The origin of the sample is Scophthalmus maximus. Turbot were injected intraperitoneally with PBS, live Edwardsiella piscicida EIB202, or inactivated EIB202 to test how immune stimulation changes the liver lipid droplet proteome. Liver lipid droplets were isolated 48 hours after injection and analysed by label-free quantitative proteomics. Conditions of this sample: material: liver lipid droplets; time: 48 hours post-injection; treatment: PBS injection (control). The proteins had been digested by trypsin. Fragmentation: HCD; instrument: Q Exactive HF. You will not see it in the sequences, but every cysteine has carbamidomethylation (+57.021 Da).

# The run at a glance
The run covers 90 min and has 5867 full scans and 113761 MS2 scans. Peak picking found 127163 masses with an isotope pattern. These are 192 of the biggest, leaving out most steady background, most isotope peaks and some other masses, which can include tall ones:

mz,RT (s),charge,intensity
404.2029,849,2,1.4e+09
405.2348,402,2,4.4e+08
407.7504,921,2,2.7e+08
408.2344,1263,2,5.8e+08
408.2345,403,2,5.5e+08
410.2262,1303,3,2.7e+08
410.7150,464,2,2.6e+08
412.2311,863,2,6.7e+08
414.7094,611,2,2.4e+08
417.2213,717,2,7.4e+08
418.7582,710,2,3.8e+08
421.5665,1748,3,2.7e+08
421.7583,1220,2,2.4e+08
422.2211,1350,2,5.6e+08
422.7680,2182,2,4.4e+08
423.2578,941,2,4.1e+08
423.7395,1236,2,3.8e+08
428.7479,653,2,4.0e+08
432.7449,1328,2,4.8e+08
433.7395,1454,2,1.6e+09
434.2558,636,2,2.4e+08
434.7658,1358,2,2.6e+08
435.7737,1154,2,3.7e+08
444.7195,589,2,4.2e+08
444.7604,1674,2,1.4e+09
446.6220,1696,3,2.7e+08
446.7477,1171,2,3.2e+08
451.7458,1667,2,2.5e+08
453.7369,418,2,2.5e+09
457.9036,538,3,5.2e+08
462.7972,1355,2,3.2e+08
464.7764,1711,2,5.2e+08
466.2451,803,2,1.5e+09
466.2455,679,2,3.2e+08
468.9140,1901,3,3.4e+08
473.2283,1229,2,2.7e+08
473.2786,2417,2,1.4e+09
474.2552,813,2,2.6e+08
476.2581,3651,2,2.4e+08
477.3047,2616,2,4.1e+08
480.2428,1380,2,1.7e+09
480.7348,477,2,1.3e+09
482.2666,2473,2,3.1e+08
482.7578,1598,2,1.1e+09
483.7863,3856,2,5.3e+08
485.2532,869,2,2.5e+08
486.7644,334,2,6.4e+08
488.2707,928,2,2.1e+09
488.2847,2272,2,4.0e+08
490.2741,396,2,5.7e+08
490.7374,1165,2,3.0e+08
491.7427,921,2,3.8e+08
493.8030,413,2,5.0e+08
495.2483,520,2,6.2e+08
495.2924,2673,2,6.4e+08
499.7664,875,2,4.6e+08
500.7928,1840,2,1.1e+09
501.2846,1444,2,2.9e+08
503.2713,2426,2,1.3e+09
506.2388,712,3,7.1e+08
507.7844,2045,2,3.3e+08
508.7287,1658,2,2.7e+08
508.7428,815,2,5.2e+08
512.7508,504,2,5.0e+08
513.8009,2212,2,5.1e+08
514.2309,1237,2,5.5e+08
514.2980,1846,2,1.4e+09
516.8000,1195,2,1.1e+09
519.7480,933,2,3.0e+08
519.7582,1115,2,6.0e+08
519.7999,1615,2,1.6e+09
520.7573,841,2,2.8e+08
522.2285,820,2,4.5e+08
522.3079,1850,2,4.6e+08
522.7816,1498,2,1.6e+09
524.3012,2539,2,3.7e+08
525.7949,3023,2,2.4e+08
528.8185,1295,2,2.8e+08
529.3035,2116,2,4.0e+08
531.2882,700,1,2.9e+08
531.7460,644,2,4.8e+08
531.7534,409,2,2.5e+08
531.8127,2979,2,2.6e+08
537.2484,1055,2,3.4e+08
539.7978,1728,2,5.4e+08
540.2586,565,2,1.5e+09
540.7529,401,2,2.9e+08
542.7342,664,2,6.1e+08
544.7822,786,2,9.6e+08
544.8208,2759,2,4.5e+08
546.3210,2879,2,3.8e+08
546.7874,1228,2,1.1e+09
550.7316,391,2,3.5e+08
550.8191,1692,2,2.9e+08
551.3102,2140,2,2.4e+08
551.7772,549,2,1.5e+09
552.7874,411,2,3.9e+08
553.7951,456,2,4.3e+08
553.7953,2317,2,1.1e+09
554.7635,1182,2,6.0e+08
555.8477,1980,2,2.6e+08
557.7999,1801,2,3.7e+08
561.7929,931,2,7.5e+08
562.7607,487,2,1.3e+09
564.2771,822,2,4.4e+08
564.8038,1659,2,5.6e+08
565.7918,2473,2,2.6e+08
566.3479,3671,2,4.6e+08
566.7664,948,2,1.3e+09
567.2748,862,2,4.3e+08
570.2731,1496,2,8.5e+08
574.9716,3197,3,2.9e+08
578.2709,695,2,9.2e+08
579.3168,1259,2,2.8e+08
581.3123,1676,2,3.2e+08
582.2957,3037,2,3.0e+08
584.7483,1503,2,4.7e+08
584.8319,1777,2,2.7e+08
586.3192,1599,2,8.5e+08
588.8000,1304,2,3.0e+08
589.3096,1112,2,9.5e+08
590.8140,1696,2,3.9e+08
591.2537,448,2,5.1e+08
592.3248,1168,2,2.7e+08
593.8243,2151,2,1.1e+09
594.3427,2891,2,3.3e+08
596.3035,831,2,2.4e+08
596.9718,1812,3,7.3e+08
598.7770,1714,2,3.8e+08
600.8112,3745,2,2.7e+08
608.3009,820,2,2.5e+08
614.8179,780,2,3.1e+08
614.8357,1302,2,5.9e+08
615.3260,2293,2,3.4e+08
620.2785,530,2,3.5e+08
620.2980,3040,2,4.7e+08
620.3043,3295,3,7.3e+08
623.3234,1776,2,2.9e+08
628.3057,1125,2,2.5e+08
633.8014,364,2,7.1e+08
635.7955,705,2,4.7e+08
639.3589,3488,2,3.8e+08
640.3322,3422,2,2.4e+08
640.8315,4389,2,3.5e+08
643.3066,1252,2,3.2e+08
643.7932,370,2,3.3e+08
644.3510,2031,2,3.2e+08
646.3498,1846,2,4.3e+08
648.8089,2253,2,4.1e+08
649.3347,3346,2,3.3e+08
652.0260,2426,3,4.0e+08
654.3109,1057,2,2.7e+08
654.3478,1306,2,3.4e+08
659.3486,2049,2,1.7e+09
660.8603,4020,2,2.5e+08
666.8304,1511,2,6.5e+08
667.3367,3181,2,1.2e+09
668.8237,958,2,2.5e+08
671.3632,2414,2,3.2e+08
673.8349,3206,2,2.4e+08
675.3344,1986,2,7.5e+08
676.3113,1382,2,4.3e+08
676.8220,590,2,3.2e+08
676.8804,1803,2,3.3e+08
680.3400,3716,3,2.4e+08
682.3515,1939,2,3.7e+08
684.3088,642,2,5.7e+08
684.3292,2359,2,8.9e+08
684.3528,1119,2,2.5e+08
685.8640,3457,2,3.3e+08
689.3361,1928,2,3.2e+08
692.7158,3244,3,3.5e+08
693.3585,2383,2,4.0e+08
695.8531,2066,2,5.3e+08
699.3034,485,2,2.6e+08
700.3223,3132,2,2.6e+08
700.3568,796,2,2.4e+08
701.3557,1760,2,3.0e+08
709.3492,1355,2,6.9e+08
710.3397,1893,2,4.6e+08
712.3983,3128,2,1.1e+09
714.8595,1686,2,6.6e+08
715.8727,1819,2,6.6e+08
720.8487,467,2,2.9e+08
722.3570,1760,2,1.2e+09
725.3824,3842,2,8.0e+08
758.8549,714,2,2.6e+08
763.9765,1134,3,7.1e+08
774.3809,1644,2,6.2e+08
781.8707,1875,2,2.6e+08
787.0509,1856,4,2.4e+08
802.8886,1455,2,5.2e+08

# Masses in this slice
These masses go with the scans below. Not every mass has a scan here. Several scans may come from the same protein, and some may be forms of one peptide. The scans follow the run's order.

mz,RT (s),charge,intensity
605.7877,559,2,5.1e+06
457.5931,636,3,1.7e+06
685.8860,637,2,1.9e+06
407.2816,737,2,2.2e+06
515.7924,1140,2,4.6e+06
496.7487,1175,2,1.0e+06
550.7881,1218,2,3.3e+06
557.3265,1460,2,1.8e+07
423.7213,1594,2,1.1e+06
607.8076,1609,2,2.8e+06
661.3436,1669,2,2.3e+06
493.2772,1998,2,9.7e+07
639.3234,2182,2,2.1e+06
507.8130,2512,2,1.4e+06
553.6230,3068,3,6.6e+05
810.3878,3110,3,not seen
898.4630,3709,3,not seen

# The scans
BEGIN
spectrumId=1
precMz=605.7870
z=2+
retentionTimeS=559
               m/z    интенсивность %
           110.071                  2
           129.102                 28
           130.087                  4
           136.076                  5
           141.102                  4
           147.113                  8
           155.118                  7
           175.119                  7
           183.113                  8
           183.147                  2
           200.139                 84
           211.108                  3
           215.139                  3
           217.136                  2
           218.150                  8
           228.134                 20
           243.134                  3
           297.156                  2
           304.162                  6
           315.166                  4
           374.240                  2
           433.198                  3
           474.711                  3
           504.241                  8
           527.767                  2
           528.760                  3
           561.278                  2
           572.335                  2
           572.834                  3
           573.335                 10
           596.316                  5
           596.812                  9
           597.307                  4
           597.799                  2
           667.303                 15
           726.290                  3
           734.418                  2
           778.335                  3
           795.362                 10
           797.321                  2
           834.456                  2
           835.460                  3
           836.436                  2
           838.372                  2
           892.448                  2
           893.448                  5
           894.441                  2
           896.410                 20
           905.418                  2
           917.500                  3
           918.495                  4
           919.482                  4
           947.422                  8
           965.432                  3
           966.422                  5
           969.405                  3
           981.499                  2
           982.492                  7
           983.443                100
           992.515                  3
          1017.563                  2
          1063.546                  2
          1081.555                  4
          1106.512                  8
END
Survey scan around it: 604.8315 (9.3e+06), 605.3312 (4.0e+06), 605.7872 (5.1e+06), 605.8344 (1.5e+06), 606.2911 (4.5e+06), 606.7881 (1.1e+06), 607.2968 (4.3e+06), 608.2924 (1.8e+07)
Suggested sequence: NISTQYAEER
Certainty: 99%
Other contenders: none
Protein: a variant or close relative of Myosin-9 (LOC118288546, A0A8D2ZMV8)
Annotation: Imm-Y (136.08), y1 (175.12), a2 (200.14), b2-NH3 (211.11), b2 (228.13), b3-H2O (297.16), y2 (304.16), b3 (315.17), y4 (504.24), y5 (667.30), y6-NH3 (778.34), y6 (795.36), y7 (896.41), y8-H2O (965.43), y8-NH3 (966.42), y8 (983.44)

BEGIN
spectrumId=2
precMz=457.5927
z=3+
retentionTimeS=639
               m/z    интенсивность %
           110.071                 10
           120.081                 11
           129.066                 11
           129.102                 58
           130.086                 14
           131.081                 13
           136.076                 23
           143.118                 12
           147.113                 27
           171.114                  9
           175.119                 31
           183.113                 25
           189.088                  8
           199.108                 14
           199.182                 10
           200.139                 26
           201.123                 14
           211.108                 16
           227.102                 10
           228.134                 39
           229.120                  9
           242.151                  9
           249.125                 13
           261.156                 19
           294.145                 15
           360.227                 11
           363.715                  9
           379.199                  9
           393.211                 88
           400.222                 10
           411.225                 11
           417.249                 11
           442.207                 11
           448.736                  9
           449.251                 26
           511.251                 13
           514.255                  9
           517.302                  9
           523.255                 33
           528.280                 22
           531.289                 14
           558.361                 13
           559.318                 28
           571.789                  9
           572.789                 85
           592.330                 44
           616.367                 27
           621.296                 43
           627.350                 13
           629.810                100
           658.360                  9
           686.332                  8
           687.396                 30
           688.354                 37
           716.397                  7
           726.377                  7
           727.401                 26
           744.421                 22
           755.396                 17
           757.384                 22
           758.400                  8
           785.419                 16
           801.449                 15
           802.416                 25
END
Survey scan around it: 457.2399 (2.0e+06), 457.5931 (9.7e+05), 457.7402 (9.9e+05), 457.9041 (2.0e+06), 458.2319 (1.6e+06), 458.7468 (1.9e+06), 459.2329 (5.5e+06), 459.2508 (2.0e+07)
Suggested sequence: KAEAQVQELQVK
Certainty: 99%
Other contenders: none
Protein: a variant or close relative of Myosin-9 (LOC118288546, A0A8D2ZMV8)
Annotation: y1-H2O (129.10), y1-NH3 (130.09), y1 (147.11), b2-NH3 (183.11), b2 (200.14), y6-H2O²⁺ (363.72), b4 (400.22), b5-NH3 (511.25), b5 (528.28), y5 (616.37), b6 (627.35), y6-NH3 (727.40), y6 (744.42), b7 (755.40)

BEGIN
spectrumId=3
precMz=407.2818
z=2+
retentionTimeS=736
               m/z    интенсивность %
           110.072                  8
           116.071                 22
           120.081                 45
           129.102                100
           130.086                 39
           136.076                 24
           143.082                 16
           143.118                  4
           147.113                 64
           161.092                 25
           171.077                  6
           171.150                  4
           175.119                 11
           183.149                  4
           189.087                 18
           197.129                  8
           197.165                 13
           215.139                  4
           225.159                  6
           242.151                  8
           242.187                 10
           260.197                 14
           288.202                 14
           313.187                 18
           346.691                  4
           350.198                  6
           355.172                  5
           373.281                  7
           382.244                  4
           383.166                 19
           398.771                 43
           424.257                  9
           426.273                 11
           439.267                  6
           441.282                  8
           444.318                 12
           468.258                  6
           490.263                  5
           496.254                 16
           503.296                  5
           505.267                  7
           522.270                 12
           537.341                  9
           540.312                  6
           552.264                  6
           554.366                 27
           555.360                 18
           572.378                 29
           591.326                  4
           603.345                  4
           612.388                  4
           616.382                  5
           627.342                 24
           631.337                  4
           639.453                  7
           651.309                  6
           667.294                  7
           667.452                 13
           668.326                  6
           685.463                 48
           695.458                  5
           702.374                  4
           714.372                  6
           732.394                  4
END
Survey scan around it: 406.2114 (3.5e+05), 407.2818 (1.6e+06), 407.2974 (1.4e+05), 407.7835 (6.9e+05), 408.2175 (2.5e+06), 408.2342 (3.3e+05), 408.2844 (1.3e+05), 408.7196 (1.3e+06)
Suggested sequence: KLQALLK
Certainty: 95%
Other contenders: none
Protein: a variant or close relative of Myosin-9 (LOC118288546, A0A8D2ZMV8)
Annotation: y1-H2O (129.10), y1-NH3 (130.09), y1 (147.11), b2-NH3 (225.16), b2 (242.19), y2 (260.20), LQA internal (313.19), y3 (373.28), precursor-NH3²⁺ (398.77), b4-NH3 (424.26), LQAL internal (426.27), b4 (441.28), y4 (444.32), b5-NH3 (537.34), b5 (554.37), y5 (572.38), a6 (639.45), b6 (667.45), y6 (685.46)

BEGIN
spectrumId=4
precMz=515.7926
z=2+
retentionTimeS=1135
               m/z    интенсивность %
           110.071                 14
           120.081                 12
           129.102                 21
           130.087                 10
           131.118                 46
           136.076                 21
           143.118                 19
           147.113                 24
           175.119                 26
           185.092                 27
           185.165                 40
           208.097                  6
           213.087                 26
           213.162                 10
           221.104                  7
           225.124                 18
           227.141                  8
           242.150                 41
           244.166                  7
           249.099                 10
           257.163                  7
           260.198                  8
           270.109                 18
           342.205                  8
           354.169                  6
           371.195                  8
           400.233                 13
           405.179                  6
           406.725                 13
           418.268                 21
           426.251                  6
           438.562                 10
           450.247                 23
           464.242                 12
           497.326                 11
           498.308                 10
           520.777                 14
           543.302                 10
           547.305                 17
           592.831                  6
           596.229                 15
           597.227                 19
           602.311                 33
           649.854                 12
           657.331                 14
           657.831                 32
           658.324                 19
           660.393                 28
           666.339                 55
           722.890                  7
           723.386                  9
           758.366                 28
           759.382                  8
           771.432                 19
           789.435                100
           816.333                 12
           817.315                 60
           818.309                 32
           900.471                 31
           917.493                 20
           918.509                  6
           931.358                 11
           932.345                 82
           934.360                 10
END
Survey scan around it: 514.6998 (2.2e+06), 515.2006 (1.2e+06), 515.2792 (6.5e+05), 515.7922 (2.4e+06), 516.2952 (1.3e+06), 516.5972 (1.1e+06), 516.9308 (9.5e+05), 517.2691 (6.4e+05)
Suggested sequence: LQELEGTIK
Certainty: 99%
Other contenders: none
Protein: a variant or close relative of Myosin-9 (LOC118288546, A0A8D2ZMV8)
Annotation: y1-H2O (129.10), y1-NH3 (130.09), y1 (147.11), b2-NH3 (225.12), b2 (242.15), y2 (260.20), b3-NH3 (354.17), b3 (371.20), y4 (418.27), y8-H2O²⁺ (450.25), y5 (547.31), y6 (660.39), y7-H2O (771.43), y7 (789.44), y8-NH3 (900.47), y8 (917.49)

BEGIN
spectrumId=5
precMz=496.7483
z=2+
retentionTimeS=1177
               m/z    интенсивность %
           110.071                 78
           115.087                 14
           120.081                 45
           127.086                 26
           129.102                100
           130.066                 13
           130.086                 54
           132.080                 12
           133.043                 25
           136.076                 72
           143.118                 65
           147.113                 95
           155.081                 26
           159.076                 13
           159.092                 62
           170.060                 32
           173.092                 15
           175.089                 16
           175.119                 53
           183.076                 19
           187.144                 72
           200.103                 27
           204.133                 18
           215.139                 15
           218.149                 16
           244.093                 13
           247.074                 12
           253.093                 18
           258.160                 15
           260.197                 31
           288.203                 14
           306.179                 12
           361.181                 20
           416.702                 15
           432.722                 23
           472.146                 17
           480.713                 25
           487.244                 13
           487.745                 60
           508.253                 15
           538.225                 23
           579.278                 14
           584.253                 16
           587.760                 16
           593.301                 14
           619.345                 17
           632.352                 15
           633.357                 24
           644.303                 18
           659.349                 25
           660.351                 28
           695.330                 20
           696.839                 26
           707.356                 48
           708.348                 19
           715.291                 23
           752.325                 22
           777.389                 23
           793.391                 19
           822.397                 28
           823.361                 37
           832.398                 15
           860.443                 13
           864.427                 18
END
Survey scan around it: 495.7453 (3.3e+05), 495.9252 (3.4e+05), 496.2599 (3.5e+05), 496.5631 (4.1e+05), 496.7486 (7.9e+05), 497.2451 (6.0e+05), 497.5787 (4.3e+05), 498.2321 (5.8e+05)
Suggested sequence: QACELMIK
Certainty: 99%
Other contenders: none
Protein: a variant or close relative of Myosin-9 (LOC118288546, A0A8D2ZMV8)
Annotation: y1-H2O (129.10), y1-NH3 (130.09), Imm-C(cam) (133.04), y1 (147.11), b2-NH3 (183.08), b2 (200.10), y2 (260.20), y7²⁺ (432.72), b4-NH3 (472.15), precursor-H2O²⁺ (487.75), b5-H2O (584.25), y5 (633.36), b6-H2O (715.29), y6 (793.39), y7 (864.43)

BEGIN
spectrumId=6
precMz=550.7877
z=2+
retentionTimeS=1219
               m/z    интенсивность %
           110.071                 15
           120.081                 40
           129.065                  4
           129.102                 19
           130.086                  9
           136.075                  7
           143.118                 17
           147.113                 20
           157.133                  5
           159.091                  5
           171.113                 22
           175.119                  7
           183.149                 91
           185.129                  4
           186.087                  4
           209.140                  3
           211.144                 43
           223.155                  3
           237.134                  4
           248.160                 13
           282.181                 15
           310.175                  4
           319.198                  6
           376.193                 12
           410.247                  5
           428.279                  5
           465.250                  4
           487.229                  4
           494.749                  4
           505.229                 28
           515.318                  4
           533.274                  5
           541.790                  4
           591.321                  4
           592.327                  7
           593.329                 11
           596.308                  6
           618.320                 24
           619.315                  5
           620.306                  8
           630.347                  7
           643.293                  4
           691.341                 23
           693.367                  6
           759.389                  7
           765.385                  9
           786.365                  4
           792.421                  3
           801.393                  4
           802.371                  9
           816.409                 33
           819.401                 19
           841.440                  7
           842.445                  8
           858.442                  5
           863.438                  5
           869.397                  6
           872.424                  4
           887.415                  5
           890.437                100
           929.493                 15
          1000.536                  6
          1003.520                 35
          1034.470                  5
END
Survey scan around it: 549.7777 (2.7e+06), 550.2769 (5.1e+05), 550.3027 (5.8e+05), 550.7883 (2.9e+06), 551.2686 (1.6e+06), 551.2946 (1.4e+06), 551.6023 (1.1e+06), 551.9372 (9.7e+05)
Suggested sequence: PLAQADWATK
Certainty: 99%
Other contenders: none
Protein: Myosin-9 (LOC118288546, A0A8D2ZMV8)
Annotation: y1-H2O (129.10), y1-NH3 (130.09), y1 (147.11), LA-CO internal (157.13), Imm-W (159.09), a2 (183.15), LA internal (185.13), b2 (211.14), y2 (248.16), b3 (282.18), y3 (319.20), precursor-H2O²⁺ (541.79), b6 (596.31), y5 (620.31), y6 (691.34), y7-H2O (801.39), y7-NH3 (802.37), y7 (819.40), y8-H2O (872.42), y8 (890.44), y9 (1003.52)

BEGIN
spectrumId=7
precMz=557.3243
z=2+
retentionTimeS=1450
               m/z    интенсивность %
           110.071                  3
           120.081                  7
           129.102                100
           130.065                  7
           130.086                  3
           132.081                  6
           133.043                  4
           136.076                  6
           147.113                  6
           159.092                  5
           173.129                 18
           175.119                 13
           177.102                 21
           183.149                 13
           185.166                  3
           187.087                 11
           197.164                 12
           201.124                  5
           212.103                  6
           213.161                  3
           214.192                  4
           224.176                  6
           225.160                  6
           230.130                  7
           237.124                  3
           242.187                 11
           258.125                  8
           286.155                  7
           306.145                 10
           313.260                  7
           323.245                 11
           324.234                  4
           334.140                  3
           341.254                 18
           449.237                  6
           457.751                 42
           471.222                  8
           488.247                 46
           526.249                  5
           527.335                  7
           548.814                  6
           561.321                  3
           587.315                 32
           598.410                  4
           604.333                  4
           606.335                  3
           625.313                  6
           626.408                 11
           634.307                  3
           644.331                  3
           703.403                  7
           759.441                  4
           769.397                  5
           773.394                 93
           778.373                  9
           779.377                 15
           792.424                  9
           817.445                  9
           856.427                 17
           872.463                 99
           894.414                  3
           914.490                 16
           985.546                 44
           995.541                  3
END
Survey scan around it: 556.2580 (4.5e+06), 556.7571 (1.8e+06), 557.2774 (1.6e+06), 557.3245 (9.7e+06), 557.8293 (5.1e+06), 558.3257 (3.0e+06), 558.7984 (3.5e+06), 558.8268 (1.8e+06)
Suggested sequence: KLVWVPSER
Certainty: 99%
Other contenders: none
Protein: Myosin-9 (LOC118288546, A0A8D2ZMV8)
Annotation: Imm-W (159.09), y1 (175.12), LV-CO internal (185.17), LV internal (213.16), a2 (214.19), b2-H2O (224.18), b2-NH3 (225.16), b2 (242.19), VW internal (286.16), a3 (313.26), b3-H2O (323.25), b3 (341.25), y4-NH3 (471.22), y4 (488.25), b4 (527.34), precursor-NH3²⁺ (548.81), y5 (587.32), a5 (598.41), b5 (626.41), y6 (773.39), y7 (872.46), y8 (985.55)

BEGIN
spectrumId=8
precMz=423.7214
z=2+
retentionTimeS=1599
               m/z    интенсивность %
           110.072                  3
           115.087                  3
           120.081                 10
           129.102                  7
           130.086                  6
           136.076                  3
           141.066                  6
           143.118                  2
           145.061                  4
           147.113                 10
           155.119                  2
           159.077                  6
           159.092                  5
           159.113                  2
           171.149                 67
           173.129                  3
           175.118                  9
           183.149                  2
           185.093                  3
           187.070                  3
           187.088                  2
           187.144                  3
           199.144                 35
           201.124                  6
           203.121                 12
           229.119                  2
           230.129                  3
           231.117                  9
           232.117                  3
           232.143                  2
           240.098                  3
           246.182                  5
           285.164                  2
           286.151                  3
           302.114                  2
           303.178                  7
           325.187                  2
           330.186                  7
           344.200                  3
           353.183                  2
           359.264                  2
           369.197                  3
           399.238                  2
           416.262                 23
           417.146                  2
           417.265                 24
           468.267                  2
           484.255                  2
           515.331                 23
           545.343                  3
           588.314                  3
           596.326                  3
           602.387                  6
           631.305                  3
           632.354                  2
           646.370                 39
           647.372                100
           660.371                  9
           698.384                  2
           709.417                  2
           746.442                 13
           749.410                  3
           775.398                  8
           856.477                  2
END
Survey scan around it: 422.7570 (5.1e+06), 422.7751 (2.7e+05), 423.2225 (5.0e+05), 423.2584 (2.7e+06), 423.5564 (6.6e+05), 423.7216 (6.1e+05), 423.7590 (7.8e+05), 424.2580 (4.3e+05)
Suggested sequence: ADDWLVK
Certainty: 90%
Other contenders: none
Protein: a variant or close relative of Myosin-9 (LOC118288546, A0A8D2ZMV8)
Annotation: y1-H2O (129.10), y1-NH3 (130.09), y1 (147.11), a2 (159.08), Imm-W (159.09), b2 (187.07), y2 (246.18), y3 (359.26), y4 (545.34), y5 (660.37), y6 (775.40)
Likely also present: VVMVLAGR (2+, m/z 422.76): y1 (175.12), b2 (199.14), y3 (303.18), b3 (330.19), y4 (416.26), y5 (515.33), y6 (646.37)

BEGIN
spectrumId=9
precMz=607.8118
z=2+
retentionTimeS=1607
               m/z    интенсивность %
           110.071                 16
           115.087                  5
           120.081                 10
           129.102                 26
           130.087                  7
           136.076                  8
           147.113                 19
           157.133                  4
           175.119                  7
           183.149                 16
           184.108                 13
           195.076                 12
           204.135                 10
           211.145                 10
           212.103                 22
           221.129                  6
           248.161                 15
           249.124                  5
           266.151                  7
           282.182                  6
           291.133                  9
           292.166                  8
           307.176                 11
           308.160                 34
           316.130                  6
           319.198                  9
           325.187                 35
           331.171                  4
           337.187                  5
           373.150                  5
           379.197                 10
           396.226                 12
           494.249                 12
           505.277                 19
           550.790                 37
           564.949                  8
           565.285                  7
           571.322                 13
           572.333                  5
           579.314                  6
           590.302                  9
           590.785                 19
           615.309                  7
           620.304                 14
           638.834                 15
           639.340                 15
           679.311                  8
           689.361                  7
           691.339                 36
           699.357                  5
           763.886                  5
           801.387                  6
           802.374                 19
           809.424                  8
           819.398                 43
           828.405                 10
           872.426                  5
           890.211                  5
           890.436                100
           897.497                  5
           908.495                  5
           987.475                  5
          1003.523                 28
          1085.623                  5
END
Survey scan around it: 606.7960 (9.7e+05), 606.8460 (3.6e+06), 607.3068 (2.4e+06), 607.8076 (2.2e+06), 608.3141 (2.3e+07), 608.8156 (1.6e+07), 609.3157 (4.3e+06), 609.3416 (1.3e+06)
Relative to scan 6, the neutral mass is about 114.05 Da heavier. The peaks in common include that scan's y1, y2, y3, y5, y6, y7, y8 and y9. Moved by the same mass: scan 6's b2 to 325.19 (b3 here), b3 to 396.23 (b4 here).
Suggested sequence: NPLAQADWATK
Certainty: 99%
Other contenders: none
Protein: Myosin-9 (LOC118288546, A0A8D2ZMV8)
Annotation: y1-H2O (129.10), y1-NH3 (130.09), y1 (147.11), PL-CO internal (183.15), a2 (184.11), b2-NH3 (195.08), PL internal (211.15), b2 (212.10), y2 (248.16), PLA internal (282.18), b3-H2O (307.18), b3-NH3 (308.16), y3 (319.20), b3 (325.19), ADW internal (373.15), b4-NH3 (379.20), b4 (396.23), y4 (505.28), y10²⁺ (550.79), y5 (620.30), y6 (691.34), y7-H2O (801.39), y7-NH3 (802.37), y7 (819.40), y8-H2O (872.43), y8 (890.44), y9 (1003.52)

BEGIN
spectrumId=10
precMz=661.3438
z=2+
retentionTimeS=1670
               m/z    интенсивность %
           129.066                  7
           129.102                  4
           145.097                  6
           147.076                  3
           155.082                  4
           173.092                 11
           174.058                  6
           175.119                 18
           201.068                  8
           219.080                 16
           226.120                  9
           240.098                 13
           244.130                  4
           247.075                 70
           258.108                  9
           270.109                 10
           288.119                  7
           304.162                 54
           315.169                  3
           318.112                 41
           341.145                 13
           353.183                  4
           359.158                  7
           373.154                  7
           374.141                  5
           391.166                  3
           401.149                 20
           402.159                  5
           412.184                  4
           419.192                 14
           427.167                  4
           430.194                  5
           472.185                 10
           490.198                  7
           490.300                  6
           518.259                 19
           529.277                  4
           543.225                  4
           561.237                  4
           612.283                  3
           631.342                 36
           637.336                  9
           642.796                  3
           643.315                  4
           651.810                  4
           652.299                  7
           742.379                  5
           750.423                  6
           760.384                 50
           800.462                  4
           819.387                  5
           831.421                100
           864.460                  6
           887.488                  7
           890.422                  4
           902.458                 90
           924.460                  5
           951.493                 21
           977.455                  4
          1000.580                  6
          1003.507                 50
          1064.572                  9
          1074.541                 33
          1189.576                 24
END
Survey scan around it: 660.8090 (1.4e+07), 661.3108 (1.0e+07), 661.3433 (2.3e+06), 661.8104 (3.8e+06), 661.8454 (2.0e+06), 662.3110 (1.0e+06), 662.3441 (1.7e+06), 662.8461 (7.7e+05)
Suggested sequence: EQLSNLM[+15.9949]TTLR
Certainty: 90%
Other contenders: none
Protein: a variant or close relative of Myosin-9 (LOC118288546, A0A8D2ZMV8)
Annotation: y1 (175.12), b2-H2O (240.10), b2 (258.11), b3-H2O (353.18), y4 (490.30), y5 (637.34), y6 (750.42), y7-CH4SO (800.46), y7 (864.46), y8-CH4SO (887.49), y8 (951.49), y9-CH4SO (1000.58), y9 (1064.57)
Likely also present: MDATAAELVDER (2+, m/z 660.81): b2 (247.08), y2 (304.16), b3 (318.11), y3 (419.19), b5 (490.20), y4 (518.26), b6 (561.24), y5 (631.34), y6 (760.38), y7 (831.42), y8 (902.46), y9 (1003.51), y10 (1074.54), y11 (1189.58)

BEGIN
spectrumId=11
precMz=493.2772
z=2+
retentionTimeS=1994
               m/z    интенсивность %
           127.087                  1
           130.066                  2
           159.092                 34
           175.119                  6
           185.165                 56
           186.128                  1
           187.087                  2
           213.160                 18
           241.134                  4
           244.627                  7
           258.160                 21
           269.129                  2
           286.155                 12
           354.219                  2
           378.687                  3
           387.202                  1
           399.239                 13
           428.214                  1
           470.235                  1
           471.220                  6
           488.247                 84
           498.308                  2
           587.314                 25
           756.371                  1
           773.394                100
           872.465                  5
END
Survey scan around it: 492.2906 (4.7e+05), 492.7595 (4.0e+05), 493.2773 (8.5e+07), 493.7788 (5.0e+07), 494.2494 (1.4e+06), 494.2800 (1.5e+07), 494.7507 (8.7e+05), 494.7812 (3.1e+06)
Compared with scan 7, this peptide measures about 128.09 Da lighter. Recurring here: scan 7's y1, y4, y5, y6 and y7. Shifted by that mass: scan 7's b3 to 213.16 (b2 here), b4 to 399.24 (b3 here), b5 to 498.31 (b4 here).
Suggested sequence: LVWVPSER
Certainty: 99%
Other contenders: none
Protein: Myosin-9 (LOC118288546, A0A8D2ZMV8)
Annotation: Imm-W (159.09), y1 (175.12), a2 (185.17), b2 (213.16), y4²⁺ (244.63), VW-CO internal (258.16), VW internal (286.16), y6-NH3²⁺ (378.69), y6²⁺ (387.20), b3 (399.24), y4-H2O (470.24), y4-NH3 (471.22), y4 (488.25), b4 (498.31), y5 (587.31), y6-NH3 (756.37), y6 (773.39), y7 (872.47)

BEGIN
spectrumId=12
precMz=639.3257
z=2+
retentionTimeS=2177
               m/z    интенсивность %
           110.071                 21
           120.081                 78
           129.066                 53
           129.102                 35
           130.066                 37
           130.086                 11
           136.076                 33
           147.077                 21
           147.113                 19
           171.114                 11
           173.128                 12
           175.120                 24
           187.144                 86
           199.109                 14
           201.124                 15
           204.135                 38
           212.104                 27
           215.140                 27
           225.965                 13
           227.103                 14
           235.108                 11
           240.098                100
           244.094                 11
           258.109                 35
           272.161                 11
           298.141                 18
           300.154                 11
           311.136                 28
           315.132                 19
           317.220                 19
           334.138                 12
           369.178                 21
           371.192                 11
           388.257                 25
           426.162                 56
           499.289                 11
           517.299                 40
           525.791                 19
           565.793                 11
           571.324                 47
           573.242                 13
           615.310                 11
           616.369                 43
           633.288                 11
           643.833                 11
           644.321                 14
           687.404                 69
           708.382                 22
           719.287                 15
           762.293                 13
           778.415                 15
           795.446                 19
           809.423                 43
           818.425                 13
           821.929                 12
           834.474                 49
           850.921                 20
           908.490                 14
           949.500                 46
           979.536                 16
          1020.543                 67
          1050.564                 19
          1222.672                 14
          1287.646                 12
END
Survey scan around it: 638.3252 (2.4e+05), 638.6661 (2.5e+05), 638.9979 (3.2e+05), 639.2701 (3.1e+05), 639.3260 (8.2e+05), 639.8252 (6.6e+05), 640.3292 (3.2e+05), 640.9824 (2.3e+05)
Suggested sequence: EQADFAVEALGK
Certainty: 99%
Other contenders: none
Protein: a variant or close relative of Myosin-9 (LOC118288546, A0A8D2ZMV8)
Annotation: Imm-F (120.08), y1-H2O (129.10), y1-NH3 (130.09), y1 (147.11), AV internal (171.11), y2 (204.14), b2-H2O (240.10), b2 (258.11), AVE internal (300.15), b3-H2O (311.14), QAD internal (315.13), y3 (317.22), ADF internal (334.14), AVEA internal (371.19), y4 (388.26), b4-H2O (426.16), y5-H2O (499.29), y5 (517.30), y11-H2O²⁺ (565.79), y6 (616.37), y7 (687.40), y8 (834.47), y9 (949.50), y10 (1020.54)

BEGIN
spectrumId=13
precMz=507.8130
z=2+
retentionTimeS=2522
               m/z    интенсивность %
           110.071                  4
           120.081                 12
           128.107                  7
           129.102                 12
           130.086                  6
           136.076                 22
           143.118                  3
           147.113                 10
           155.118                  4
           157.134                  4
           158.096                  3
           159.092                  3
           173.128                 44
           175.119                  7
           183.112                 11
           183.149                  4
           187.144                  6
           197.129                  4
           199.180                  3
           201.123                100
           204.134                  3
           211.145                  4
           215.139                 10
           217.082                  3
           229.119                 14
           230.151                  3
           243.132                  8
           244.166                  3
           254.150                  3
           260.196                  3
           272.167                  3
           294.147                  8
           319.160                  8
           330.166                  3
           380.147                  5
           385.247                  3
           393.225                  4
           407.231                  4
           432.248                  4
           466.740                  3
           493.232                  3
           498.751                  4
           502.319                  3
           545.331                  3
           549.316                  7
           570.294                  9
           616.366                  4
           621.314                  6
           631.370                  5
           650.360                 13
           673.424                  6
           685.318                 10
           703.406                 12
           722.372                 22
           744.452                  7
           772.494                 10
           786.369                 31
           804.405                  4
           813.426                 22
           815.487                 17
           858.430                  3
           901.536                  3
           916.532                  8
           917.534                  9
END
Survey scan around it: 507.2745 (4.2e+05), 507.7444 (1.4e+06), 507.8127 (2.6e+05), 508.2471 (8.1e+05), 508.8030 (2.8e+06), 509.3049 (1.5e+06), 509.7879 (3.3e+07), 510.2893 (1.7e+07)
Suggested sequence: LEVTLQALK
Certainty: 90%
Other contenders: none
Protein: a variant or close relative of Myosin-9 (LOC118288546, A0A8D2ZMV8)
Annotation: y1-H2O (129.10), y1-NH3 (130.09), y1 (147.11), a2 (215.14), y4²⁺ (230.15), b2 (243.13), y2 (260.20), y6 (673.42), y7 (772.49), y8 (901.54)
Likely also present: VTLSALIDGK (2+, m/z 508.80): b2 (201.12), y2 (204.13), y3 (319.16), y4 (432.25), y5 (545.33), y6 (616.37), y9 (917.53)

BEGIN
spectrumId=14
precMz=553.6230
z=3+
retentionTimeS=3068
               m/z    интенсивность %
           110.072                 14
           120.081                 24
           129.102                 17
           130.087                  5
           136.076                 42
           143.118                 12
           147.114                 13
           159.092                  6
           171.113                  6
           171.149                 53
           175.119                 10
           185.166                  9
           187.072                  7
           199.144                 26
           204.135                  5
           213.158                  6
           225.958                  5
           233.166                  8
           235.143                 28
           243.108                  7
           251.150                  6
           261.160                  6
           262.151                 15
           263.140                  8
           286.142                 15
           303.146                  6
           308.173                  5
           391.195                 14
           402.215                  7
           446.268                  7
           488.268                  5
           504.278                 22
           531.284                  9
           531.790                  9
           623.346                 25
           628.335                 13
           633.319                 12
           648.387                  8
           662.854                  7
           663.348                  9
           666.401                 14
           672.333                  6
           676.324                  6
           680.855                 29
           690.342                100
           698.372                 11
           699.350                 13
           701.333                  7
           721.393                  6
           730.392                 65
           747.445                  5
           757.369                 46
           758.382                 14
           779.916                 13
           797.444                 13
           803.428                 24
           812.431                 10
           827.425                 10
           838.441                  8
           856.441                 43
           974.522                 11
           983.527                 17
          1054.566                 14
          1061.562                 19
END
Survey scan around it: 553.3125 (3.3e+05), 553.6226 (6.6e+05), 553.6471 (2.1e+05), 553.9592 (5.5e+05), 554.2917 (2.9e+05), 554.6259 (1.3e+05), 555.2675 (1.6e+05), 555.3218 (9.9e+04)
Suggested sequence: KQELEEVLGELESR
Certainty: 99%
Other contenders: none
Protein: a variant or close relative of Myosin-9 (LOC118288546, A0A8D2ZMV8)
Annotation: b2-H2O²⁺ (120.08), y1 (175.12), y2 (262.15), y3 (391.20), y7²⁺ (402.22), y4 (504.28), b5 (628.34), y5 (633.32), y6-H2O (672.33), y6 (690.34), b6 (757.37), y7 (803.43), b7-H2O (838.44), b7 (856.44)
Likely also present: VYAGNVAWMHVLAAR (3+, m/z 553.29): b2 (263.14), y6 (666.40), y7 (797.44), y8 (983.53), y9 (1054.57)

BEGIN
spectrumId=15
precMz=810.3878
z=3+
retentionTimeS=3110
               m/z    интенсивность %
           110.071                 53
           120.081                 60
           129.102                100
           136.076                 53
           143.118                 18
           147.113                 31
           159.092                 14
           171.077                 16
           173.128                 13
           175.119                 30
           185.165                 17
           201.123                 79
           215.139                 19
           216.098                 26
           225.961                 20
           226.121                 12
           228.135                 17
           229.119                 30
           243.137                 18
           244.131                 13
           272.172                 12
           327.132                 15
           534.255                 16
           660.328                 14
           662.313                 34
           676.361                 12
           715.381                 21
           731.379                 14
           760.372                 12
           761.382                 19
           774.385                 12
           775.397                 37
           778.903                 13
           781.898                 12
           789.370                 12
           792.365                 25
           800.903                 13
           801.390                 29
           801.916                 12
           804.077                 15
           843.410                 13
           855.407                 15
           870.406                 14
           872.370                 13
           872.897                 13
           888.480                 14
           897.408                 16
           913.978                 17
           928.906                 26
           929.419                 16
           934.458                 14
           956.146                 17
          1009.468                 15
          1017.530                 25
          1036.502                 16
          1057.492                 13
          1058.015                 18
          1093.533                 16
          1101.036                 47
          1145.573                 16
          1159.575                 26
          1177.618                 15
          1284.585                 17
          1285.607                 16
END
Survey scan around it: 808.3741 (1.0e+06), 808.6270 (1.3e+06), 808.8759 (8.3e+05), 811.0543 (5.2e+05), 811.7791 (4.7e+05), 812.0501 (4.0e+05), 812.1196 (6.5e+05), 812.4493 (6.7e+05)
Suggested sequence: DLSSTESHLQDAQELLQEETR
Certainty: 90%
Other contenders: none
Protein: a variant or close relative of Myosin-9 (LOC118288546, A0A8D2ZMV8)
Annotation: Imm-H (110.07), y1 (175.12), a2 (201.12), b2 (229.12), y4 (534.26), y5 (662.31), y6 (775.40), y7 (888.48), y8 (1017.53), y18²⁺ (1057.49), y19²⁺ (1101.04), y9 (1145.57), b12 (1284.59)

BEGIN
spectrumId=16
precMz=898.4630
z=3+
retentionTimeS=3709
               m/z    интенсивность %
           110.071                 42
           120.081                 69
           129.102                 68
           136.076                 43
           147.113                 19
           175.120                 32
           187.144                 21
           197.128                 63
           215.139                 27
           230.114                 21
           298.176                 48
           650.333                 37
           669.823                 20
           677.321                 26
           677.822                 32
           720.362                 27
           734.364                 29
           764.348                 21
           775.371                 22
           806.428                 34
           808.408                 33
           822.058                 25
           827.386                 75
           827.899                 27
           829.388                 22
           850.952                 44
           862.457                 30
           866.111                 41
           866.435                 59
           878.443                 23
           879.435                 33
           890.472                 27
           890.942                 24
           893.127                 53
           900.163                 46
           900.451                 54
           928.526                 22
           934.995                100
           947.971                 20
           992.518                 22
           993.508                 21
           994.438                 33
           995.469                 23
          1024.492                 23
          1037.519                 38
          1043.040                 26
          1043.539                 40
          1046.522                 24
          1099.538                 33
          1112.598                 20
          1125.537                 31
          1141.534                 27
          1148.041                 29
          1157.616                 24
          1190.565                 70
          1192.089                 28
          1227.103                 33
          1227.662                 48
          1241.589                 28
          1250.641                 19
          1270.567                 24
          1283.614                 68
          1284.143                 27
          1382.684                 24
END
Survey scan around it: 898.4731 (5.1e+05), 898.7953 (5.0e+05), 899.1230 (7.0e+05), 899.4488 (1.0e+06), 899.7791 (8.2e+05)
Suggested sequence: KLEGDSTELHDQIADLQAQIAELR
Certainty: 60%
Other contenders: none
Protein: a variant or close relative of Myosin-9 (LOC118288546, A0A8D2ZMV8), if the peptide is right
Annotation: Imm-H (110.07), y1 (175.12), b12²⁺ (677.32), b12²⁺ isotope (677.82), y8 (928.53), y11 (1227.66)

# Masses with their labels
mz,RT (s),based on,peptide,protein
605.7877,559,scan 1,NISTQYAEER,a variant or close relative of Myosin-9 (A0A8D2ZMV8)
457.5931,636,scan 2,KAEAQVQELQVK,a variant or close relative of Myosin-9 (A0A8D2ZMV8)
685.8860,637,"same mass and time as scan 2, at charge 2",KAEAQVQELQVK,a variant or close relative of Myosin-9 (A0A8D2ZMV8)
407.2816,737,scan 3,KLQALLK,a variant or close relative of Myosin-9 (A0A8D2ZMV8)
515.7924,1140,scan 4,LQELEGTIK,a variant or close relative of Myosin-9 (A0A8D2ZMV8)
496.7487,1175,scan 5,QACELMIK,a variant or close relative of Myosin-9 (A0A8D2ZMV8)
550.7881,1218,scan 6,PLAQADWATK,Myosin-9 (A0A8D2ZMV8)
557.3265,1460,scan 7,KLVWVPSER,Myosin-9 (A0A8D2ZMV8)
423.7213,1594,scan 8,ADDWLVK,a variant or close relative of Myosin-9 (A0A8D2ZMV8)
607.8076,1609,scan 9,NPLAQADWATK,Myosin-9 (A0A8D2ZMV8)
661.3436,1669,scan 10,EQLSNLM[+15.9949]TTLR,a variant or close relative of Myosin-9 (A0A8D2ZMV8)
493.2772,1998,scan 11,LVWVPSER,Myosin-9 (A0A8D2ZMV8)
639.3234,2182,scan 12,EQADFAVEALGK,a variant or close relative of Myosin-9 (A0A8D2ZMV8)
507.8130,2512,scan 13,LEVTLQALK,a variant or close relative of Myosin-9 (A0A8D2ZMV8)
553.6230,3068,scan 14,KQELEEVLGELESR,a variant or close relative of Myosin-9 (A0A8D2ZMV8)
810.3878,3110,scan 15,DLSSTESHLQDAQELLQEETR,a variant or close relative of Myosin-9 (A0A8D2ZMV8)
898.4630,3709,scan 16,KLEGDSTELHDQIADLQAQIAELR (uncertain),"a variant or close relative of Myosin-9 (A0A8D2ZMV8), if the peptide is right"

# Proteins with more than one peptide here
- Scans 1, 2, 3, 4, 5, 6, 7, 8, 9, 10, 11, 12, 13, 14 and 15: 15 peptides of Myosin-9 (LOC118288546, A0A8D2ZMV8) or of its close relatives. Scan 16 may belong here too.